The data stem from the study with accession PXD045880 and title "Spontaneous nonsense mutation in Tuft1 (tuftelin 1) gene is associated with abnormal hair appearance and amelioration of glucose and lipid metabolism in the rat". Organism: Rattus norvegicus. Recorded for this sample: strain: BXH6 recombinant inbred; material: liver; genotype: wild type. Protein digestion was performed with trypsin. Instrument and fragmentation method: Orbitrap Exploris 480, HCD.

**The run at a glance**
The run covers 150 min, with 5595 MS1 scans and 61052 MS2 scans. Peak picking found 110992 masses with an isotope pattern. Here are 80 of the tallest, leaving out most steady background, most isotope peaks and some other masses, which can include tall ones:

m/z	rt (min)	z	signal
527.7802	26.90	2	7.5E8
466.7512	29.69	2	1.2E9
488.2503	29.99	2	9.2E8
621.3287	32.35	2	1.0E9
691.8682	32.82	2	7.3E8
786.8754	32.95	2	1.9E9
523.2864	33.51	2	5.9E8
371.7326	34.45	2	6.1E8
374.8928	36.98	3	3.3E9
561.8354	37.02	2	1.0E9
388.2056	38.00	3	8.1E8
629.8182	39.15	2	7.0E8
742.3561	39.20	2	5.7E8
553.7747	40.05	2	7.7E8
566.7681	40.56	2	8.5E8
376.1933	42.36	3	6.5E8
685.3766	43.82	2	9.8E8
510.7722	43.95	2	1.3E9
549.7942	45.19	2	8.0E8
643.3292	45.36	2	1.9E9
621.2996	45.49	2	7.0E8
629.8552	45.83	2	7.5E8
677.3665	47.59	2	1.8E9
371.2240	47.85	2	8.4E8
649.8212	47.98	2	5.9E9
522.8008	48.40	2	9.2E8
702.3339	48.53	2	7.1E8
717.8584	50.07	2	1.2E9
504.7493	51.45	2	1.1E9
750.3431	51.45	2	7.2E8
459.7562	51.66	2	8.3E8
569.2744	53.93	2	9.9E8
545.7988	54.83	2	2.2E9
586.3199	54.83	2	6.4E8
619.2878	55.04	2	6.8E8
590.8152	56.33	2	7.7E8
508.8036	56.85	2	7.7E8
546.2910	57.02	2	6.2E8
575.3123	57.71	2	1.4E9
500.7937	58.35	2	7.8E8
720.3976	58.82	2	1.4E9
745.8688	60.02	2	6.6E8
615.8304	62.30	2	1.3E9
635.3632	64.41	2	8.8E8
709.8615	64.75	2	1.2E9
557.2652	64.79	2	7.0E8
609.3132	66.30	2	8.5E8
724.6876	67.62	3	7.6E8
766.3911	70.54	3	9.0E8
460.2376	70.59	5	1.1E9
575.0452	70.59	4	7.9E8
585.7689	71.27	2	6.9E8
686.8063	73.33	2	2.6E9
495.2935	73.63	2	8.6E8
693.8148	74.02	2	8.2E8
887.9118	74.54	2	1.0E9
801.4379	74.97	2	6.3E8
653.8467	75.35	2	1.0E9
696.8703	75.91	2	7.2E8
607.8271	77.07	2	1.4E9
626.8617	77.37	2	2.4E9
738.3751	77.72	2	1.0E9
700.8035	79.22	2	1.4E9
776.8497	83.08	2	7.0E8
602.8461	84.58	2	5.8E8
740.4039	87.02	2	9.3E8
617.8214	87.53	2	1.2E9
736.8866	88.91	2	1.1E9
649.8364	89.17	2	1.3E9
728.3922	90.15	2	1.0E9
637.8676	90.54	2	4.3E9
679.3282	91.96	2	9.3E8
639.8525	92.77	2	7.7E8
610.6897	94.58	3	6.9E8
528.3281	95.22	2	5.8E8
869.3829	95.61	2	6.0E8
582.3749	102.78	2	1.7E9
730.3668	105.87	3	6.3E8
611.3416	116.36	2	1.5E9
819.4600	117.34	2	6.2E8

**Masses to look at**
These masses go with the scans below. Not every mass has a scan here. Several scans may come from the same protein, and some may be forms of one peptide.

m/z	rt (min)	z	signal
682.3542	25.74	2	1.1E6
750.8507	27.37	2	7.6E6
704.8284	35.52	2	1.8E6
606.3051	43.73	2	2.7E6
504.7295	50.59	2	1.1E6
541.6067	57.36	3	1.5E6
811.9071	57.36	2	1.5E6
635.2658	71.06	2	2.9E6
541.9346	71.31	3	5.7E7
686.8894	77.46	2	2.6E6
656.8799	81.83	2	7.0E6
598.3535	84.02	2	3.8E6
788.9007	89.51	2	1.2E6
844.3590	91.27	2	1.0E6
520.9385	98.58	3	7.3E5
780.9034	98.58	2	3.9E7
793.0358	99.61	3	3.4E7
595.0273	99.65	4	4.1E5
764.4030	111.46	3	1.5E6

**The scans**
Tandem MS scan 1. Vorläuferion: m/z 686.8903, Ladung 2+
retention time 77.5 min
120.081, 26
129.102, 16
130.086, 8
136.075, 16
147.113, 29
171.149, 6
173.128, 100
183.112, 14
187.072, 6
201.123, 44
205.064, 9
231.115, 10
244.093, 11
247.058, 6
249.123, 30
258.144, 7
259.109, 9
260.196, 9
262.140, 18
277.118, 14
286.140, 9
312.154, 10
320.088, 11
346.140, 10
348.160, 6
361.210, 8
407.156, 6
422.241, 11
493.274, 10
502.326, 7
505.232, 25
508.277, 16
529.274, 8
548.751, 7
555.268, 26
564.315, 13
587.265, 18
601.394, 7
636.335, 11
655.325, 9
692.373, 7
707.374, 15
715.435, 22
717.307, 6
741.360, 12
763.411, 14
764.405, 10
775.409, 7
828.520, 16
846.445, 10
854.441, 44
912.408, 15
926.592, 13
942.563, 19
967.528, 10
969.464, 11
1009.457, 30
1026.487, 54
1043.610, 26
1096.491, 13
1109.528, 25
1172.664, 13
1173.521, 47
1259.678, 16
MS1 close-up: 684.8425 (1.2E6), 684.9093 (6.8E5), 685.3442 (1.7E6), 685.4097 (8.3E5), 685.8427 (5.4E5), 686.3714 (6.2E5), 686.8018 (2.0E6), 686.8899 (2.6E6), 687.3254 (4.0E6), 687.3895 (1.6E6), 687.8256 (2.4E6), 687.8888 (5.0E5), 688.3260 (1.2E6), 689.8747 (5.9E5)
Hits:
1) LSETNLNVELLK | 99%
Peak annotations: 173.128 (a2), 201.123 (b2), 147.113 (y1), 1043.610 (y9), 715.435 (y6), 942.563 (y8), 129.102 (y1-H2O), 828.520 (y7), 1259.678 (y11), 183.112 (b2-H2O), 1172.664 (y10), 312.154 (b3-H2O), 260.196 (y2), 130.086 (y1-NH3), 601.394 (y5), 502.326 (y4)
Probable second peptide in the scan: TVM(ox)GDFAQFVDK (2+, m/z 687.32): 262.140 (y2), 348.160 (b3), 361.210 (y3), 508.277 (y4), 636.335 (y5), 707.374 (y6), 854.441 (y7), 969.464 (y8), 1026.487 (y9), 1173.521 (y10)

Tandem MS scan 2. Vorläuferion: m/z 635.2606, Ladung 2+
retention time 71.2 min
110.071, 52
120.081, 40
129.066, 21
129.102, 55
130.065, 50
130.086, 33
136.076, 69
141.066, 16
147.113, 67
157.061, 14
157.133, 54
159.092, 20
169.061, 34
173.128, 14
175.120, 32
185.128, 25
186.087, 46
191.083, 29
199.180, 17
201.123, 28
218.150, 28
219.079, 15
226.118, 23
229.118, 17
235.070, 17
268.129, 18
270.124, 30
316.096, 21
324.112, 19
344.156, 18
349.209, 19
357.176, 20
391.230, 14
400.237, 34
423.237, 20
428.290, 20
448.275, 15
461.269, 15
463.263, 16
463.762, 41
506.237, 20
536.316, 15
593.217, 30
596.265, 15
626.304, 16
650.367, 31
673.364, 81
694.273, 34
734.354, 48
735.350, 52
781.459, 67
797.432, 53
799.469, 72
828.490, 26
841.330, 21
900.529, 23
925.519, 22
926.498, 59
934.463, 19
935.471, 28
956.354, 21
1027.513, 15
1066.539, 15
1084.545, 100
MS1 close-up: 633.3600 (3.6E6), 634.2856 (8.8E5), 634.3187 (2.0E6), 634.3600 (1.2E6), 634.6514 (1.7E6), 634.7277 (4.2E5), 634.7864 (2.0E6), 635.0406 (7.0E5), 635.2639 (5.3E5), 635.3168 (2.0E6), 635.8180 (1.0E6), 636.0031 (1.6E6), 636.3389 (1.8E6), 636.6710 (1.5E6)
Hits:
1) ALEDFTGPDC(mmts)R | 90%
Peak annotations: 157.133 (a2), 120.081 (Imm-F), 694.273 (y6), 175.120 (y1), 593.217 (y5), 185.128 (b2), 841.330 (y7), 956.354 (y8), 324.112 (y2)

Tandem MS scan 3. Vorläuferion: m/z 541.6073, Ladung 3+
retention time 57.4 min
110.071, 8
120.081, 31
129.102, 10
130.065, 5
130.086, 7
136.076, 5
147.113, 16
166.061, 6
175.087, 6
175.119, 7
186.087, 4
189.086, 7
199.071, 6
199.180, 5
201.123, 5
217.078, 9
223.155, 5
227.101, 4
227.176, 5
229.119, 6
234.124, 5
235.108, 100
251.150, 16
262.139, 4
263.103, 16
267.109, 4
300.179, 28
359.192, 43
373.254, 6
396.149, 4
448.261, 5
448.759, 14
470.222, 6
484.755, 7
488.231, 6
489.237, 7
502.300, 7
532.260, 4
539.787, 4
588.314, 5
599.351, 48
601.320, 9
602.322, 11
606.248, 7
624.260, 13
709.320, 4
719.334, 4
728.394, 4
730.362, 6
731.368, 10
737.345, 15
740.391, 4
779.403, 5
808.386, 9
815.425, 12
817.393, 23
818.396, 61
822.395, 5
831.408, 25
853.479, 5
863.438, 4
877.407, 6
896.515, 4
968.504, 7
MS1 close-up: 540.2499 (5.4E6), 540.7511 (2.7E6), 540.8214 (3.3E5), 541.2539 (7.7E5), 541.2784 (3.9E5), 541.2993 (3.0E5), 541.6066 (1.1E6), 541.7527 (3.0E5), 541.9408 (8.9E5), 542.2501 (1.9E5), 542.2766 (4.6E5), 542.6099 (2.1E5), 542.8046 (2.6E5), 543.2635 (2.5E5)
Hits:
1) EHELDLASEPEVVR | 99%
Peak annotations: 599.351 (y5), 300.179 (y5++), 737.345 (b6), 624.260 (b5), 815.425 (y7), 808.386 (b7), 110.071 (Imm-H), 175.119 (y1), 606.248 (b5-H2O), 502.300 (y4), 877.407 (b8-H2O), 373.254 (y3), 396.149 (b3), 728.394 (y6), 267.109 (b2), 719.334 (b6-H2O)

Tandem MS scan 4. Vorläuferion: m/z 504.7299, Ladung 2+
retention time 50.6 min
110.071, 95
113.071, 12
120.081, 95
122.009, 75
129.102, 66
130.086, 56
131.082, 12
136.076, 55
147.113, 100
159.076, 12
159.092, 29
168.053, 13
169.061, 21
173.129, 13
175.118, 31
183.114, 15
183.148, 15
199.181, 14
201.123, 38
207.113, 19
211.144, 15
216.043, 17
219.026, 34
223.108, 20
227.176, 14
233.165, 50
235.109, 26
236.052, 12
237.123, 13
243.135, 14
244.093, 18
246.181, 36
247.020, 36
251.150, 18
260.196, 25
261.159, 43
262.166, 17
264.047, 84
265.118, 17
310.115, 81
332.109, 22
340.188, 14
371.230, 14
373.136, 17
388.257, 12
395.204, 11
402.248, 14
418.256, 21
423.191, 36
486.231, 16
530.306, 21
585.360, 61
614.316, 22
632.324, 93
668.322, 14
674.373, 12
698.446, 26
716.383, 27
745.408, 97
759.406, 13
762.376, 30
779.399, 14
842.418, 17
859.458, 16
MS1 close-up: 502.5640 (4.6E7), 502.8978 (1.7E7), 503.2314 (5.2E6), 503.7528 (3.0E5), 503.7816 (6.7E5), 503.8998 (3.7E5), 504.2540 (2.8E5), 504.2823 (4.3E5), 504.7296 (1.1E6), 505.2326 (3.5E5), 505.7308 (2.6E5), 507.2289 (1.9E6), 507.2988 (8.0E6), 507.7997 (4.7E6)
Hits:
1) C(mmts)NLEDQIK | 99%
Peak annotations: 147.113 (y1), 745.408 (y6), 632.324 (y5), 264.047 (b2), 122.009 (a1), 129.102 (y1-H2O), 130.086 (y1-NH3), 247.020 (b2-NH3), 260.196 (y2), 614.316 (y5-H2O), 373.136 (int(EDQ)), 842.418 (y7-NH3), 859.458 (y7), 371.230 (y3-NH3), 388.257 (y3), 236.052 (a2)

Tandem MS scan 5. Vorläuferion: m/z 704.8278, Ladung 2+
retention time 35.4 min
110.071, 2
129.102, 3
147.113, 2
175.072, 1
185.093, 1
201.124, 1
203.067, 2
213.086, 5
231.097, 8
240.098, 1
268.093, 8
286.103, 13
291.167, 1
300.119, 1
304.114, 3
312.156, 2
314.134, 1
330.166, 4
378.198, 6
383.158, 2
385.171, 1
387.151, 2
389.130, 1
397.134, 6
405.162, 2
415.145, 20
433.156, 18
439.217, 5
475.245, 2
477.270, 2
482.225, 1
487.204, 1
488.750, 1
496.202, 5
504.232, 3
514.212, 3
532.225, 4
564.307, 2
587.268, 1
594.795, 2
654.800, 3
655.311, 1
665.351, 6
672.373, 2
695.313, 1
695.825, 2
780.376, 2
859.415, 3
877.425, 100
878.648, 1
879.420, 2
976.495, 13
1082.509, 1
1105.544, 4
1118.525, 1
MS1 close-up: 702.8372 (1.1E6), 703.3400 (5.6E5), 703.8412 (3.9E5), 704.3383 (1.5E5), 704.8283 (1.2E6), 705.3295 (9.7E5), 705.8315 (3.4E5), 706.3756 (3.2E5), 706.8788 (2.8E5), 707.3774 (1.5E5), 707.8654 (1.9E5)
Hits:
1) DSTEVPDTSVSGSK | 99%
Peak annotations: 877.425 (y9), 415.145 (b4-H2O), 433.156 (b4), 286.103 (b3-H2O), 976.495 (y10), 231.097 (int(TE)), 378.198 (y4), 665.351 (y7), 213.086 (int(PD)), 439.217 (y9++), 532.225 (b5), 330.166 (int(TEV)), 1105.544 (y11), 304.114 (b3), 514.212 (b5-H2O), 859.415 (y9-H2O), 504.232 (a5), 129.102 (y1-H2O), 203.067 (b2), 780.376 (y8), 405.162 (a4), 564.307 (y6), 594.795 (y12-H2O++), 312.156 (int(VPD)), 695.825 (precursor-H2O++), 147.113 (y1), 477.270 (y5), 488.750 (y10++), 291.167 (y3), 175.072 (a2), 314.134 (int(PDT)), 185.093 (int(PD-CO)), 587.268 (int(PDTSVS))

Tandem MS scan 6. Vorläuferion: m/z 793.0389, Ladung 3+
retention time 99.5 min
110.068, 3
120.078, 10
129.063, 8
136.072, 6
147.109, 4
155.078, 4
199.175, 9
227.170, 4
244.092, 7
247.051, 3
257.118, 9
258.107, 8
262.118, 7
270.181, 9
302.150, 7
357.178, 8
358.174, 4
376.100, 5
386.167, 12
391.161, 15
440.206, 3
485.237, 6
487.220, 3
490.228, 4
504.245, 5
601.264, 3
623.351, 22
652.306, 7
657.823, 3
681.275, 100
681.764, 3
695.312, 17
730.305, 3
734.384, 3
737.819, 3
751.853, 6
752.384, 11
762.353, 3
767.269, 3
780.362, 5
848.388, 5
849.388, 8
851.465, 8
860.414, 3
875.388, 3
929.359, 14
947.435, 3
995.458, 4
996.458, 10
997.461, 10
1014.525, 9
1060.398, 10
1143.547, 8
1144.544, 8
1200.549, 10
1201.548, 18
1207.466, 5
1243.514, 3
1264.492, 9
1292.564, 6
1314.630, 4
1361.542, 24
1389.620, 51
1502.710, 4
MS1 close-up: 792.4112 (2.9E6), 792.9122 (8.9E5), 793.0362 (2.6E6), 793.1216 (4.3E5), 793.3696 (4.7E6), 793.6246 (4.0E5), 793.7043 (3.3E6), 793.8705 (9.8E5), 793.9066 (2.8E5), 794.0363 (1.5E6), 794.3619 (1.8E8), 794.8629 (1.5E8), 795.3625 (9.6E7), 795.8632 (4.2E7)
Hits:
1) GAQEVFNELPC(mmts)EYVEPHELK | 99%
Peak annotations: 1389.620 (y11), 623.351 (y5), 695.312 (y11++), 391.161 (int(FNE)), 386.167 (b4), 996.458 (y16++), 1014.525 (y8), 851.465 (y7), 357.178 (int(QEV)), 751.853 (y12++), 485.237 (b5), 1292.564 (y10), 376.100 (int(PC(mmts)E)), 504.245 (int(QEVF)), 1502.710 (y12), 490.228 (int(EVFN)), 358.174 (a4), 734.384 (y6-H2O), 767.269 (int(PC(mmts)EYVE)), 875.388 (b8)

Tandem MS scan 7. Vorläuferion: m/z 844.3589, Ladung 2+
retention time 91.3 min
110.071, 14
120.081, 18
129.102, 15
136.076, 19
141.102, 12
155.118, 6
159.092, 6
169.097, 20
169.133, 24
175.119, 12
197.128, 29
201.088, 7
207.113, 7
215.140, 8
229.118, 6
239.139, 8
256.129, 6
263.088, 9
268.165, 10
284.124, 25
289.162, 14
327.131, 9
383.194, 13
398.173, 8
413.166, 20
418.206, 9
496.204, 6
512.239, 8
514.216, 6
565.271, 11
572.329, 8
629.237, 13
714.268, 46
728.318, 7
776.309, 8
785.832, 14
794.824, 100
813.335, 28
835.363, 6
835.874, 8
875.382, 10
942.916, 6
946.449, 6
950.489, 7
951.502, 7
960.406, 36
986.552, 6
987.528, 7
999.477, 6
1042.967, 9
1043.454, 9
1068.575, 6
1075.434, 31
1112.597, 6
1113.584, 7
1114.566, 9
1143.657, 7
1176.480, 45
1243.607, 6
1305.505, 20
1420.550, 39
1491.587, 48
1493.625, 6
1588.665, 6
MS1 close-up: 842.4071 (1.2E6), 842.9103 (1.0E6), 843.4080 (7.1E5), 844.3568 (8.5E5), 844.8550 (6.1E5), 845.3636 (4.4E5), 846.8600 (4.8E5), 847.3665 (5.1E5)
Hits:
1) VPADETDFVC(mmts)FEGGR | 99%
Peak annotations: 794.824 (y14++), 1491.587 (y13), 714.268 (y6), 1176.480 (y10), 1420.550 (y12), 960.406 (y8), 1075.434 (y9), 197.128 (b2), 813.335 (y7), 284.124 (int(PAD)), 169.133 (a2), 169.097 (int(PA)), 1305.505 (y11), 413.166 (int(PADE)), 120.081 (Imm-F), 289.162 (y3), 629.237 (int(PADETD)), 383.194 (b4), 175.119 (y1), 141.102 (int(PA-CO)), 565.271 (y5), 268.165 (b3), 875.382 (b8), 418.206 (y4), 398.173 (y7-H2O++), 512.239 (b5), 728.318 (b7), 514.216 (int(PADET)), 835.363 (precursor-H2O++)

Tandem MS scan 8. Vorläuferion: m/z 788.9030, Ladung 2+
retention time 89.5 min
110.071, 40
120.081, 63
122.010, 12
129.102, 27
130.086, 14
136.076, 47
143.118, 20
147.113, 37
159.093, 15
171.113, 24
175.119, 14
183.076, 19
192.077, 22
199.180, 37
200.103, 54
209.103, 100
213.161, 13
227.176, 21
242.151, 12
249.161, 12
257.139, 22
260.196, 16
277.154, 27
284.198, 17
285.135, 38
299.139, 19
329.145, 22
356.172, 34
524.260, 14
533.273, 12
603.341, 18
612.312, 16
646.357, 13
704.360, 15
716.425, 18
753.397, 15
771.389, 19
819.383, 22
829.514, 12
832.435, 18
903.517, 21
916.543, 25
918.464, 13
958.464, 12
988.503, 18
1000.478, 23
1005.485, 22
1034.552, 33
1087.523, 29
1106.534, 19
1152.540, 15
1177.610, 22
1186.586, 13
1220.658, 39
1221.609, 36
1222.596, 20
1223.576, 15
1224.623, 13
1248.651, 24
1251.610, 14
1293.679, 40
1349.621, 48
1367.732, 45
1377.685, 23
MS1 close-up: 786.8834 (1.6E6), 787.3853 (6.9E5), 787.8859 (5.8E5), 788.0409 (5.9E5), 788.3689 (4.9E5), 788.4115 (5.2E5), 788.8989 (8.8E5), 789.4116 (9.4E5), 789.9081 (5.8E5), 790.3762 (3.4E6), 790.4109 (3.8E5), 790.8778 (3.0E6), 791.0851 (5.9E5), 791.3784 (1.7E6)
Hits:
1) AQEANM(ox)SLLDEVLK | 99%
Peak annotations: 200.103 (b2), 147.113 (y1), 129.102 (y1-H2O), 916.543 (y8), 1248.651 (y11), 1377.685 (y12), 329.145 (b3), 1177.610 (y10), 183.076 (b2-NH3), 603.341 (y5), 716.425 (y6), 260.196 (y2), 130.086 (y1-NH3), 829.514 (y7)

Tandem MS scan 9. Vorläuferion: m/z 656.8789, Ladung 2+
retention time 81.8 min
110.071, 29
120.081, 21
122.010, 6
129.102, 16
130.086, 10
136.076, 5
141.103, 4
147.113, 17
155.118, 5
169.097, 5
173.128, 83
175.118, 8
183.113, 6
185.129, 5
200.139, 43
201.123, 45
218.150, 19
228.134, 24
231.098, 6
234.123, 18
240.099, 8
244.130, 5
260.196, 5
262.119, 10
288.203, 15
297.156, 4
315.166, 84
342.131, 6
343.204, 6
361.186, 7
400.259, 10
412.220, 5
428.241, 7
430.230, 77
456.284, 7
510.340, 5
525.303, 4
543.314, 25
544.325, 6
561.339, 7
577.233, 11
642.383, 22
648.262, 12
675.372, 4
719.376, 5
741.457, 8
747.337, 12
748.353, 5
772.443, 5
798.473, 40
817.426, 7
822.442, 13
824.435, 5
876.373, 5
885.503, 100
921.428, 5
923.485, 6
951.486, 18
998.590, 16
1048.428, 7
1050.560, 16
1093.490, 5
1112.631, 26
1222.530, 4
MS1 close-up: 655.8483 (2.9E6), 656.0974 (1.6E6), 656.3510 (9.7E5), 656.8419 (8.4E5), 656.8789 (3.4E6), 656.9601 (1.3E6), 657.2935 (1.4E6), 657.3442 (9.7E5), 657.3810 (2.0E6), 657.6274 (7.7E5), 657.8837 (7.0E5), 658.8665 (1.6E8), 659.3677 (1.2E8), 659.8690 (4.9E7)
Hits:
1) SINISGVVLPDAK | 99%
Peak annotations: 885.503 (y9), 315.166 (b3), 173.128 (a2), 430.230 (y4), 201.123 (b2), 200.139 (y2-H2O), 798.473 (y8), 1112.631 (y11), 543.314 (y5), 228.134 (int(IN)), 642.383 (y6), 218.150 (y2), 147.113 (y1), 998.590 (y10), 129.102 (y1-H2O), 130.086 (y1-NH3), 741.457 (y7), 183.113 (b2-H2O), 412.220 (y4-H2O), 244.130 (int(SGV)), 525.303 (y5-H2O), 297.156 (b3-H2O)
Probable second peptide in the scan: NFVENFSVISR (2+, m/z 656.34): 175.118 (y1), 262.119 (b2), 361.186 (b3), 561.339 (y5), 822.442 (y7), 951.486 (y8), 1050.560 (y9)

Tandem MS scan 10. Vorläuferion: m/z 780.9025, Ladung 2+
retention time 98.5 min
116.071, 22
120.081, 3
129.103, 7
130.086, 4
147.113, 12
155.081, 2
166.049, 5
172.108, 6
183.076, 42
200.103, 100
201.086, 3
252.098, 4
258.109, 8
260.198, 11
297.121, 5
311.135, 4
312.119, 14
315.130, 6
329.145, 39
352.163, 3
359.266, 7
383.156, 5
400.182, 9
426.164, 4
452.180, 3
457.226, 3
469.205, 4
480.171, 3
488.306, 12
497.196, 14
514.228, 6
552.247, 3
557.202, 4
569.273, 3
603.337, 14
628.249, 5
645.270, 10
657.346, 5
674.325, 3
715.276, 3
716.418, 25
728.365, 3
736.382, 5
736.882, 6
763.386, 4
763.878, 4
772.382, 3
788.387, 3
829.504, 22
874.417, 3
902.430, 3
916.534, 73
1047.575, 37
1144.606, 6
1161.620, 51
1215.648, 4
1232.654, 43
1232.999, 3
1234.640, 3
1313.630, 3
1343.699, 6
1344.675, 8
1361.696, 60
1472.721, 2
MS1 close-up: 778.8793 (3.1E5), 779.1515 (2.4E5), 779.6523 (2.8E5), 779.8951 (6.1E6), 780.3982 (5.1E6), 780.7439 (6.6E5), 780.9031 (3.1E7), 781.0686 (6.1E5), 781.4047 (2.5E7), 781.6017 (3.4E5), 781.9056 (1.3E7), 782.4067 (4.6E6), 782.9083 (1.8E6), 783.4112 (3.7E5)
Relative to scan 8, this peptide measures about 16.00 Da lighter. The peaks in common include that scan's b2, b3, y1, y2, y5, y6, y7 and y8. Moved by the same mass: that scan's y10 to 1161.620, y11 to 1232.654, y12 to 1361.696.
Hits:
1) AQEANMSLLDEVLK | 99%
Peak annotations: 200.103 (b2), 916.534 (y8), 1361.696 (y12), 1161.620 (y10), 1232.654 (y11), 183.076 (b2-NH3), 329.145 (b3), 1047.575 (y9), 716.418 (y6), 829.504 (y7), 603.337 (y5), 497.196 (b5-NH3), 312.119 (b3-NH3), 147.113 (y1), 488.306 (y4), 260.198 (y2), 645.270 (b6), 400.182 (b4), 1344.675 (y12-NH3), 258.109 (int(QE)), 359.266 (y3), 129.103 (y1-H2O), 315.130 (int(EAN)), 736.882 (y13-H2O++ 13C), 172.108 (a2), 514.228 (b5), 736.382 (y13-H2O++), 383.156 (b4-NH3), 297.121 (int(EAN-H2O)), 130.086 (y1-NH3), 311.135 (b3-H2O), 772.382 (precursor-NH3++), 715.276 (b7-NH3), 457.226 (int(LDEV)), 201.086 (int(EA)), 1472.721 (y13-NH3)

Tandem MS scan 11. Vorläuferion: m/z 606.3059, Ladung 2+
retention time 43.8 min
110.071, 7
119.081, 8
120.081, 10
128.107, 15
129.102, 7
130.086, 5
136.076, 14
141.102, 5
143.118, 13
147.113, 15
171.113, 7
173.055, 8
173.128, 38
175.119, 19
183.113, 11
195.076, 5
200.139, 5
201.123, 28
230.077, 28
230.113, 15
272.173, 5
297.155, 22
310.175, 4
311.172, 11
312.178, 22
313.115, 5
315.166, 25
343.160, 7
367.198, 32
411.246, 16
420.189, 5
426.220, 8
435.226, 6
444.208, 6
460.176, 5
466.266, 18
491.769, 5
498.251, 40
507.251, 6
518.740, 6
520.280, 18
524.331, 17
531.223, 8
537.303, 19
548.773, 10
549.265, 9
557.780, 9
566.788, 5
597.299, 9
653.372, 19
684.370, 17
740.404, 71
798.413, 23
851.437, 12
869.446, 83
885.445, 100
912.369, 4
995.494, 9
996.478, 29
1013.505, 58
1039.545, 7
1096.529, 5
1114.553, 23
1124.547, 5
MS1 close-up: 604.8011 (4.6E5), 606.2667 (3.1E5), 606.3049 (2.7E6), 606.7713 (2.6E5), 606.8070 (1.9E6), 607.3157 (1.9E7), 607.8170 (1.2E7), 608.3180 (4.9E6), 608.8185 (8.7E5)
Hits:
1) GDGLESELVHR | 99%
Peak annotations: 869.446 (y7), 740.404 (y6), 230.077 (b3), 315.166 (a4), 312.178 (y2), 653.372 (y5), 175.119 (y1), 520.280 (y9++), 524.331 (y4), 411.246 (y3), 851.437 (y7-H2O), 597.299 (precursor-H2O++), 173.055 (b2), 426.220 (y7-H2O++), 1039.545 (y9), 343.160 (b4), 110.071 (Imm-H), 435.226 (y7++), 491.769 (y8++)

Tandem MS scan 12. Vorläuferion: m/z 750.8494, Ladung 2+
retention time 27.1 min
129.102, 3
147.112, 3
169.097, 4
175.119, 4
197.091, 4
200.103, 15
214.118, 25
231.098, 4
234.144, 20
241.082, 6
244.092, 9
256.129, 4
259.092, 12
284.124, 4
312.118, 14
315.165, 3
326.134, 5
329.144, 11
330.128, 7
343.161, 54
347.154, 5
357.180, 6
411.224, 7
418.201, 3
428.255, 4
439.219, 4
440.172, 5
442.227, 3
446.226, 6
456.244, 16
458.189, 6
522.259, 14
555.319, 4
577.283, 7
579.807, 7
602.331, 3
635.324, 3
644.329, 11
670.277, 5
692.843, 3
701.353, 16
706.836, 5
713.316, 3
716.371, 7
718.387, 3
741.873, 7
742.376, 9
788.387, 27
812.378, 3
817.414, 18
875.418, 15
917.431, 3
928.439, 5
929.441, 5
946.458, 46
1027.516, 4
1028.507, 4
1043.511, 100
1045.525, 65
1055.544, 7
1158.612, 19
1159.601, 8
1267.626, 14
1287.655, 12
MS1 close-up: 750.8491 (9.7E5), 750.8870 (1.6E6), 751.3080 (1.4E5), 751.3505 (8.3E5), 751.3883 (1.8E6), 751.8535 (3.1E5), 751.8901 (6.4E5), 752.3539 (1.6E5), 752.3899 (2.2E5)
Hits:
1) EEAQPASPSSVQDR | 98%
Peak annotations: 1043.511 (y10), 343.161 (int(VQD)), 946.458 (y9), 788.387 (y7), 875.418 (y8), 522.259 (y10++), 312.118 (b3-H2O), 259.092 (b2), 329.144 (int(EAQ)), 330.128 (b3), 577.283 (y11-H2O++), 458.189 (b4), 241.082 (b2-H2O), 440.172 (b4-H2O), 929.441 (y9-NH3), 928.439 (y9-H2O), 175.119 (y1), 231.098 (a2), 256.129 (int(PAS)), 713.316 (b7), 315.165 (int(SVQ)), 418.201 (y3)

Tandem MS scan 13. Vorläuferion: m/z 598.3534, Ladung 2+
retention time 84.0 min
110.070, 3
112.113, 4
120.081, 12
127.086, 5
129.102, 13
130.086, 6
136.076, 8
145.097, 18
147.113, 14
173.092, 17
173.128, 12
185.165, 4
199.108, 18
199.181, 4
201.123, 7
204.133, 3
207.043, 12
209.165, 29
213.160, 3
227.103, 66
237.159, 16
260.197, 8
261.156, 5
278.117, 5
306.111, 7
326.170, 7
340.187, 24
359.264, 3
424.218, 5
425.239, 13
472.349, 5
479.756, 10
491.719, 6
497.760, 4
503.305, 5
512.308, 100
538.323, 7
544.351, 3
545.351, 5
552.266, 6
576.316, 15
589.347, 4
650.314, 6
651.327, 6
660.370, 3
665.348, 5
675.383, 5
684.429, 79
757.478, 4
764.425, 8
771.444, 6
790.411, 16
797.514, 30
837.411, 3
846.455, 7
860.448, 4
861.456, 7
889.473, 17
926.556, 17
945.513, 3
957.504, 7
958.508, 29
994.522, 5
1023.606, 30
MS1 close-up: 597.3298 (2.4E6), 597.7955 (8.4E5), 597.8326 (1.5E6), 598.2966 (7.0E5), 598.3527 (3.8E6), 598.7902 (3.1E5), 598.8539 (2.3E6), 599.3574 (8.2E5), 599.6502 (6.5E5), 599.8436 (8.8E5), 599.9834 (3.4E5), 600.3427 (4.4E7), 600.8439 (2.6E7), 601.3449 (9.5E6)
Hits:
1) ATPEIPDIVLK | 99%
Peak annotations: 512.308 (y9++), 684.429 (y6), 227.103 (int(PE)), 797.514 (y7), 1023.606 (y9), 340.187 (int(PEI)), 199.108 (int(TP)), 145.097 (a2), 926.556 (y8), 173.092 (b2), 147.113 (y1), 129.102 (y1-H2O), 425.239 (int(PDIV)), 260.197 (y2), 538.323 (int(PDIVL)), 326.170 (int(IPD)), 552.266 (int(PEIPD)), 130.086 (y1-NH3), 472.349 (y4), 665.348 (int(PEIPDI)), 503.305 (y9-H2O++), 589.347 (precursor-H2O++), 185.165 (int(IV-CO)), 213.160 (int(IV)), 359.264 (y3)

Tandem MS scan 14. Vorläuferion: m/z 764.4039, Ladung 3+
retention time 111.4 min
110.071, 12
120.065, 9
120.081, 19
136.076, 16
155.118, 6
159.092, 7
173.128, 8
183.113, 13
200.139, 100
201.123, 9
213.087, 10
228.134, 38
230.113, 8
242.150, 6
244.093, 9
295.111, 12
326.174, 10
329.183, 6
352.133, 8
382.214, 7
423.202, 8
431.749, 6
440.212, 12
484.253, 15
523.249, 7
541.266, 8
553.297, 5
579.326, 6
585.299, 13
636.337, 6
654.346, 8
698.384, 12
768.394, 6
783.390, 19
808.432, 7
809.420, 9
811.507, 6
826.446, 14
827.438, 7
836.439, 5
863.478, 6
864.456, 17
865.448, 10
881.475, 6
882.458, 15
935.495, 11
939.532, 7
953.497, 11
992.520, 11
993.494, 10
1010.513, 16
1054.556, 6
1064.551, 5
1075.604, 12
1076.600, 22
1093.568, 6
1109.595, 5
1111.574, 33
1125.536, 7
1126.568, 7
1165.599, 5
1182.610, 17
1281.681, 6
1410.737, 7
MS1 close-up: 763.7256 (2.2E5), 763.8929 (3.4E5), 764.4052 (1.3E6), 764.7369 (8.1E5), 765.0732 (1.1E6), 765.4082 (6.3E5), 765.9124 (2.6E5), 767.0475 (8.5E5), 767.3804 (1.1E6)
Hits:
1) NLPDINTLEVAGDIQLTHVQT | 95%
Peak annotations: 200.139 (a2), 228.134 (b2), 1111.574 (y10), 1182.610 (y11), 864.456 (b8-NH3), 1010.513 (b9), 484.253 (y4), 826.446 (y7), 585.299 (y5), 698.384 (y6), 440.212 (b4), 110.071 (Imm-H), 993.494 (b9-NH3), 213.087 (int(PD)), 326.174 (int(LPD)), 120.065 (y1), 244.093 (int(AGD)), 809.420 (y7-NH3), 230.113 (y2-H2O), 654.346 (int(PDINTL)), 541.266 (int(PDINT)), 808.432 (y7-H2O), 939.532 (y8), 1410.737 (y13), 242.150 (int(IQ)), 329.183 (y3-H2O), 768.394 (b7), 1054.556 (y9), 881.475 (b8), 1093.568 (y10-H2O), 1281.681 (y12), 553.297 (b5), 1109.595 (b10), 1165.599 (y11-NH3)

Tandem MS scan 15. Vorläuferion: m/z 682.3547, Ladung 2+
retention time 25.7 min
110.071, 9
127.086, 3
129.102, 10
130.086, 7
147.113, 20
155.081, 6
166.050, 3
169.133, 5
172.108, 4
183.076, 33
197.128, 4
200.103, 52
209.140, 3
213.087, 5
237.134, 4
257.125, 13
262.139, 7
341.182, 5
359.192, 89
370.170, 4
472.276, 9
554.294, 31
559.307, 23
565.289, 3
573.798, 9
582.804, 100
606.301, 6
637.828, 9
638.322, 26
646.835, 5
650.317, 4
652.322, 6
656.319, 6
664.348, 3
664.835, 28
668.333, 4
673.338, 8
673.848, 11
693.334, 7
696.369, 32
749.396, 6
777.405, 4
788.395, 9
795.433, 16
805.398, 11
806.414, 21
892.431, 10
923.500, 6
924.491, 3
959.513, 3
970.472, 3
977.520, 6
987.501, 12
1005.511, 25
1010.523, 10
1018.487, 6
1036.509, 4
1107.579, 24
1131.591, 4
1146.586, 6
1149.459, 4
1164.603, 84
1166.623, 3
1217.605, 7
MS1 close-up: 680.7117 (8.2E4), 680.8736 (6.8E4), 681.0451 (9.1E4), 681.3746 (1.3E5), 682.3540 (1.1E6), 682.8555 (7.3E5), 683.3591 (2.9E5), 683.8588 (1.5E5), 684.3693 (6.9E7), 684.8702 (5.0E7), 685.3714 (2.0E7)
Hits:
1) AQGPSQVHSLPDK | 99%
Peak annotations: 582.804 (y11++), 359.192 (y3), 1164.603 (y11), 200.103 (b2), 183.076 (b2-NH3), 696.369 (y6), 554.294 (y10++), 638.322 (y12-NH3++), 1005.511 (b10), 1107.579 (y10), 559.307 (y5), 147.113 (y1), 795.433 (y7), 257.125 (b3), 987.501 (b10-H2O), 673.848 (precursor-NH3++), 805.398 (b8), 1010.523 (y9), 129.102 (y1-H2O), 892.431 (b9), 573.798 (y11-H2O++), 110.071 (Imm-H), 472.276 (y4), 637.828 (y12-H2O++), 673.338 (precursor-H2O++), 262.139 (y2), 1217.605 (b12), 130.086 (y1-NH3), 155.081 (int(GP)), 1146.586 (y11-H2O), 923.500 (y8), 977.520 (a10), 341.182 (y3-H2O), 646.835 (y12++), 213.087 (int(PD)), 172.108 (a2), 668.333 (b7), 237.134 (int(VH)), 650.317 (b7-H2O), 777.405 (a8), 370.170 (int(QGPS)), 127.086 (int(GP-CO)), 209.140 (int(VH-CO))

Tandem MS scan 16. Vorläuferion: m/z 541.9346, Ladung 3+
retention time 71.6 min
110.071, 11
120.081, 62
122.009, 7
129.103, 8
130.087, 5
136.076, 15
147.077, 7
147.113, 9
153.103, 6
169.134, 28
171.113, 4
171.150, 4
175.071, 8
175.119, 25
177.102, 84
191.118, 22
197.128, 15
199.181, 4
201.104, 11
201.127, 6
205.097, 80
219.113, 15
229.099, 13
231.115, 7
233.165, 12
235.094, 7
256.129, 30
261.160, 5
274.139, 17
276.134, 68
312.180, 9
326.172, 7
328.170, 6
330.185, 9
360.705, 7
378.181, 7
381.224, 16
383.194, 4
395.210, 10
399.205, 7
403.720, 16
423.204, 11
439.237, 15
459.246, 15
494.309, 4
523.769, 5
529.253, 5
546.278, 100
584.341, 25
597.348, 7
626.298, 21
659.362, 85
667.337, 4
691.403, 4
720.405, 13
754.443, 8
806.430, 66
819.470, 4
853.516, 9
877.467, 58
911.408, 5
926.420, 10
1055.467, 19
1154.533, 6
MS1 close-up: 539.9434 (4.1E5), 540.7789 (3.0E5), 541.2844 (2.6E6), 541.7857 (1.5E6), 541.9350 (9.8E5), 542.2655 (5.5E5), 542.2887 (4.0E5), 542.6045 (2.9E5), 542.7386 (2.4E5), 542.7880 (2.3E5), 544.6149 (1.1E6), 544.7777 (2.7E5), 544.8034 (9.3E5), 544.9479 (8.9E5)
Hits:
1) SSVVPVEGC(mmts)PELPHK | 99%
Peak annotations: 256.129 (b3-H2O), 191.118 (y3++), 626.298 (y11++), 1055.467 (y9), 274.139 (b3), 381.224 (y3), 720.405 (y6), 110.071 (Imm-H), 926.420 (y8), 147.113 (y1), 312.180 (y5++), 129.103 (y1-H2O), 175.071 (b2), 147.077 (a2), 360.705 (y6++), 1154.533 (y10), 130.087 (y1-NH3), 494.309 (y4)
Probable second peptide in the scan: GFAFISFHR (2+, m/z 541.28): 175.119 (y1), 205.097 (b2), 276.134 (b3), 423.204 (b4), 459.246 (y3), 546.278 (y4), 659.362 (y5), 806.430 (y6), 877.467 (y7)

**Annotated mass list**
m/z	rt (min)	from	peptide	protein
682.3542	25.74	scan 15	AQGPSQVHSLPDK	Mia3
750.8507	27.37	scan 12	EEAQPASPSSVQDR	Mia3
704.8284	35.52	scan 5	DSTEVPDTSVSGSK	Mia3
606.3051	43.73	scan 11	GDGLESELVHR	Mia3
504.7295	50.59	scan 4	C(mmts)NLEDQIK	Mia3
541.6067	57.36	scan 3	EHELDLASEPEVVR	Mia3
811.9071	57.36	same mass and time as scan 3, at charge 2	EHELDLASEPEVVR	Mia3
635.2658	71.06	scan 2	ALEDFTGPDC(mmts)R	Mia3
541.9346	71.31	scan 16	SSVVPVEGC(mmts)PELPHK	Aass
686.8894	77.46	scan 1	LSETNLNVELLK	Scyl1
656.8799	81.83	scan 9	SINISGVVLPDAK	Lgals9
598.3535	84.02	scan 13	ATPEIPDIVLK	Mia3
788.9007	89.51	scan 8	AQEANM(ox)SLLDEVLK	Aass
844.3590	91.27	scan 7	VPADETDFVC(mmts)FEGGR	Mia3
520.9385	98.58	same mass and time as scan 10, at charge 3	AQEANMSLLDEVLK	Aass
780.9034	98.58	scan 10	AQEANMSLLDEVLK	Aass
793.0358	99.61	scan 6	GAQEVFNELPC(mmts)EYVEPHELK	Aass
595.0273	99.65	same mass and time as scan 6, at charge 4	GAQEVFNELPC(mmts)EYVEPHELK	Aass
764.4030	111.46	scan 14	NLPDINTLEVAGDIQLTHVQT	Lgals9

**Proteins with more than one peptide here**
- Scans 2, 3, 4, 5, 7, 11, 12, 13 and 15: 9 peptides of MIA SH3 domain ER export factor 3 (Mia3, A0ABK0LMS4). These scans cover residues 52-62, 115-129, 173-186, 539-549, 580-593, 808-820, 894-904, 1552-1559 and 1947-1960 of its 1968 residues.
- Scans 6, 8, 10 and 16: 3 peptides of Alpha-aminoadipic semialdehyde synthase, mitochondrial (Aass, A2VCW9). These scans cover residues 115-128, 230-249 and 334-348 of its 926 residues.
- Scans 9 and 14: 2 peptides of Galectin-9 (Lgals9, P97840). These scans cover residues 239-251 and 334-354 of its 354 residues.